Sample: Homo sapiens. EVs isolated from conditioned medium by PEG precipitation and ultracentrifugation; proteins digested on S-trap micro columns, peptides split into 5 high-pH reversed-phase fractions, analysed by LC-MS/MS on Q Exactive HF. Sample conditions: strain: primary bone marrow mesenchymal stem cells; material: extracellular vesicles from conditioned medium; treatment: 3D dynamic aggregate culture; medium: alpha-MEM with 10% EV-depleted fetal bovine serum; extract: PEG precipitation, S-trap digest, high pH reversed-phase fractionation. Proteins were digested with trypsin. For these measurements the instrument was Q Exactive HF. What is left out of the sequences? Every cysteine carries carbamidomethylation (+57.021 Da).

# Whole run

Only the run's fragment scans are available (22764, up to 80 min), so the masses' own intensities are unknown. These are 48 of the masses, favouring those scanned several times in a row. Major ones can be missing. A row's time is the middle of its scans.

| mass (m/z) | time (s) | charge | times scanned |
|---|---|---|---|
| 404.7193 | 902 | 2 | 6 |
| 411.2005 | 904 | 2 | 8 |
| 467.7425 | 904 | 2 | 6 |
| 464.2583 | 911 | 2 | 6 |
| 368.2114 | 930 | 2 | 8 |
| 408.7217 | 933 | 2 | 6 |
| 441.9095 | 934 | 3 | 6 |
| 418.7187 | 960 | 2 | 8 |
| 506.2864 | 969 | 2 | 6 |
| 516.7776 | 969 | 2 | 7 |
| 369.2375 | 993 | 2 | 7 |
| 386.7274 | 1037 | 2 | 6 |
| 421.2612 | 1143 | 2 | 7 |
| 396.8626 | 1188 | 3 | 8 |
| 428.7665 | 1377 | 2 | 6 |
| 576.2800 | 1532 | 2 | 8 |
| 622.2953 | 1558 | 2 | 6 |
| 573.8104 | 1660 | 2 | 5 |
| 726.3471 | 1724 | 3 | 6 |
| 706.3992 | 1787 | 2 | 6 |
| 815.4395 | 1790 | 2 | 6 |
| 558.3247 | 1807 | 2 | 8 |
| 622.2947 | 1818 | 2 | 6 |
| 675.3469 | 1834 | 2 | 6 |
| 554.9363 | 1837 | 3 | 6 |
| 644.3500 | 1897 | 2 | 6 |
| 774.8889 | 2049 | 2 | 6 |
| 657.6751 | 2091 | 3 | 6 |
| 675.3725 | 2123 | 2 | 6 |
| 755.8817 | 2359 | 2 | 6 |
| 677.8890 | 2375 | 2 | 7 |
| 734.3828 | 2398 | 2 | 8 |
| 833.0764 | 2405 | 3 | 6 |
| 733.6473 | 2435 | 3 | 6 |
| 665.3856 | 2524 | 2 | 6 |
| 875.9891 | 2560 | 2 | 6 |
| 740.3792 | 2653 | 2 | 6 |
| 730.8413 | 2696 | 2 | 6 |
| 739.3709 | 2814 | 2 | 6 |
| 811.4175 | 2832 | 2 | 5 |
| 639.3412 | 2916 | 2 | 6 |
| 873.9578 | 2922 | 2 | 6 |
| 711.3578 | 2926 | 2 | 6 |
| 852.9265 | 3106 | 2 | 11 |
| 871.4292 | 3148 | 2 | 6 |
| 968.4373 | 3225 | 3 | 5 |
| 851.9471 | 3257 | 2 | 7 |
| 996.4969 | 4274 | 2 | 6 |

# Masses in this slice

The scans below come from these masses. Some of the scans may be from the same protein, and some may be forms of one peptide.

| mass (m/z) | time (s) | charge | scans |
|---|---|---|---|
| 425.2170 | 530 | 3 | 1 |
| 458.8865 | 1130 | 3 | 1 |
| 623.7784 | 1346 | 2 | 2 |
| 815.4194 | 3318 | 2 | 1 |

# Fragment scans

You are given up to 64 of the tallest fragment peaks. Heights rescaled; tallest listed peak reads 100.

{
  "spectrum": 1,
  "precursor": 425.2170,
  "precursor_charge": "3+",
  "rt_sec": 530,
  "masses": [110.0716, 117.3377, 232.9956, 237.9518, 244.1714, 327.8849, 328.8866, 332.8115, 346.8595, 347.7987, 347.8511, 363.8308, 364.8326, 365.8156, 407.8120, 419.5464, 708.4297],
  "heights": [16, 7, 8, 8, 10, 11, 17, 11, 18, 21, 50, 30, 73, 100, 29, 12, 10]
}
Call: (-17.03)-QIVCISEEISL - 60%
From: Prostaglandin reductase 2 (PTGR2, Q8N8N7), if the peptide is right
Annotation: 419.55 [prec-NH3 3+]

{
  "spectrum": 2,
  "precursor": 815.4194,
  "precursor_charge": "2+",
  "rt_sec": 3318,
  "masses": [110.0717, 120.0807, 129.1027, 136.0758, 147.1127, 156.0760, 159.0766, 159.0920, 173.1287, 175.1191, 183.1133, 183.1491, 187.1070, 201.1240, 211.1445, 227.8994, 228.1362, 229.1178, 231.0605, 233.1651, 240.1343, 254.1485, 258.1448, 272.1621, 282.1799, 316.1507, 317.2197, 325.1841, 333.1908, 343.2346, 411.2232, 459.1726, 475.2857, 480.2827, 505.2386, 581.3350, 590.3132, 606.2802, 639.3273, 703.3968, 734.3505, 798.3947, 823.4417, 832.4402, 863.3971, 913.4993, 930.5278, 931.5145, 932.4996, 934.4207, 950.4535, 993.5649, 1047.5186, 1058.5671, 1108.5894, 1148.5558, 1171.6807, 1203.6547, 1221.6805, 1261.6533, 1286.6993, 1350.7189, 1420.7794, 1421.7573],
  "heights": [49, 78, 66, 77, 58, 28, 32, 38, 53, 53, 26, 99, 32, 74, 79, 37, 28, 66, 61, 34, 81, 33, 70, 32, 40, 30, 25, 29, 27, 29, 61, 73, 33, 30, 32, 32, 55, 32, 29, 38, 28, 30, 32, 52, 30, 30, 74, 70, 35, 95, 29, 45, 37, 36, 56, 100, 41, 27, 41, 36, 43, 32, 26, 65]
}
Call: DDIDLQNLIDSLQK - 99%
From: Tetraspanin-14 (TSPAN14, Q8NG11)
Annotation: 129.10 [y(1)-H2O], 147.11 [y(1)], 231.06 [b(2)], 258.14 [y(2)-NH3], 316.15 [a(3)], 459.17 [b(4)], 475.29 [y(4)], 590.31 [y(5)], 703.40 [y(6)], 913.50 [y(8)-NH3], 930.53 [y(8)], 1058.57 [y(9)], 1171.68 [y(10)], 1286.70 [y(11)]

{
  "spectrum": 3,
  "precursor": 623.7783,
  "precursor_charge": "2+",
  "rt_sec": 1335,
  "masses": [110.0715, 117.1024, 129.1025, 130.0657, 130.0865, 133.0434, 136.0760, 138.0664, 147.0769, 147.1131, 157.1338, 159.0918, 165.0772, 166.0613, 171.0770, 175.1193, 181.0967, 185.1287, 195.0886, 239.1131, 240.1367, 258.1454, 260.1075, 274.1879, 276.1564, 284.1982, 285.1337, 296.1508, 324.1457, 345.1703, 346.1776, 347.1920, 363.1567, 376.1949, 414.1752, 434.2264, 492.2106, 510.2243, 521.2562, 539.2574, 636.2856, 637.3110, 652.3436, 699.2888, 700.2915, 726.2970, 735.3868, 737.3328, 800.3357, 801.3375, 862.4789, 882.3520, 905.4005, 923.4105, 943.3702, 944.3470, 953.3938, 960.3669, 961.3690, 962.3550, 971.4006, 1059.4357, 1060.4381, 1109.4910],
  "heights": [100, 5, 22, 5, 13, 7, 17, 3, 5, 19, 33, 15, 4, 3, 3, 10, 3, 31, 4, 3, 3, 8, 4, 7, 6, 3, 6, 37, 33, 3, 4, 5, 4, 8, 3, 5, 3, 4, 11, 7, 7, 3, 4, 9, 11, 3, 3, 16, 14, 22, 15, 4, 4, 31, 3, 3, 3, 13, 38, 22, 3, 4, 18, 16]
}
Call: HWWTDSSAEK - 99%
From: Collagen alpha-1(III) chain (COL3A1, P02461)
Annotation: 110.07 [imm(H)], 129.10 [y(1)-H2O], 130.09 [y(1)-NH3], 147.11 [y(1)], 159.09 [imm(W)], 258.15 [y(2)-H2O], 276.16 [y(2)], 296.15 [a(2)], 324.15 [b(2)], 347.19 [y(3)], 434.23 [y(4)], 492.21 [b(3)-H2O], 510.22 [b(3)], 521.26 [y(5)], 636.29 [y(6)], 726.30 [b(5)], 737.33 [y(7)], 882.35 [b(7)-H2O], 905.40 [y(8)-H2O], 923.41 [y(8)], 953.39 [b(8)-H2O], 971.40 [b(8)], 1109.49 [y(9)]

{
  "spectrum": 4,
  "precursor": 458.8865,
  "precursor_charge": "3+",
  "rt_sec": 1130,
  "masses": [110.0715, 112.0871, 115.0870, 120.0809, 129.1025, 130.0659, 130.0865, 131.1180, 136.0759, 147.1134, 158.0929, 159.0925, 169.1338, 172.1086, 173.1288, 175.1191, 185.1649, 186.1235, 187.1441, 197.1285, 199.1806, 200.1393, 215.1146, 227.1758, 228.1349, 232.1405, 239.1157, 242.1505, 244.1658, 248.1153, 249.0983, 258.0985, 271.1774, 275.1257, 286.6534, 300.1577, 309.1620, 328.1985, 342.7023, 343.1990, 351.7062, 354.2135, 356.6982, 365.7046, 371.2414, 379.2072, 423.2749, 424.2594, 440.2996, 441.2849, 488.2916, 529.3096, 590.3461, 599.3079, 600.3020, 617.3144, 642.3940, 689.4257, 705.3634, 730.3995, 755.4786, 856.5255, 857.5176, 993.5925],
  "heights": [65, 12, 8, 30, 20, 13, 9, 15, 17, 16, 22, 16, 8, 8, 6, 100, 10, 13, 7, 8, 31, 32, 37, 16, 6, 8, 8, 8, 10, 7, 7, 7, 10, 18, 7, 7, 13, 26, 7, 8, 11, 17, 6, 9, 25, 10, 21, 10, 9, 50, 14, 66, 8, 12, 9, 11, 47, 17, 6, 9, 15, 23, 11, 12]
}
Call: KHWWTDSSAEK - 60%
From: Collagen alpha-1(III) chain (COL3A1, P02461), if the peptide is right
Annotation: 110.07 [imm(H)], 129.10 [y(1)-H2O], 130.07 [y(2)-NH3 2+], 130.09 [y(1)-NH3], 147.11 [y(1)], 159.09 [imm(W)]
Likely interfering peptide: IQHHTLLASPVR (3+, m/z 457.93): 175.12 [y(1)], 242.15 [b(2)], 371.24 [y(3)], 379.21 [b(3)], 529.31 [y(5)], 617.31 [b(5)], 642.39 [y(6)], 730.40 [b(6)], 755.48 [y(7)], 856.53 [y(8)]

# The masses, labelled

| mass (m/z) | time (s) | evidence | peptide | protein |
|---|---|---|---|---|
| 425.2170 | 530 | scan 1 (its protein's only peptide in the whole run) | (-17.03)-QIVCISEEISL (uncertain) | PTGR2, if the peptide is right (rests on one peptide) |
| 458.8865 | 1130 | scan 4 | KHWWTDSSAEK (uncertain) | COL3A1, if the peptide is right |
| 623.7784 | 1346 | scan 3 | HWWTDSSAEK | COL3A1 |
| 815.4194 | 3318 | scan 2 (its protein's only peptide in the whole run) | DDIDLQNLIDSLQK | TSPAN14 (rests on one peptide) |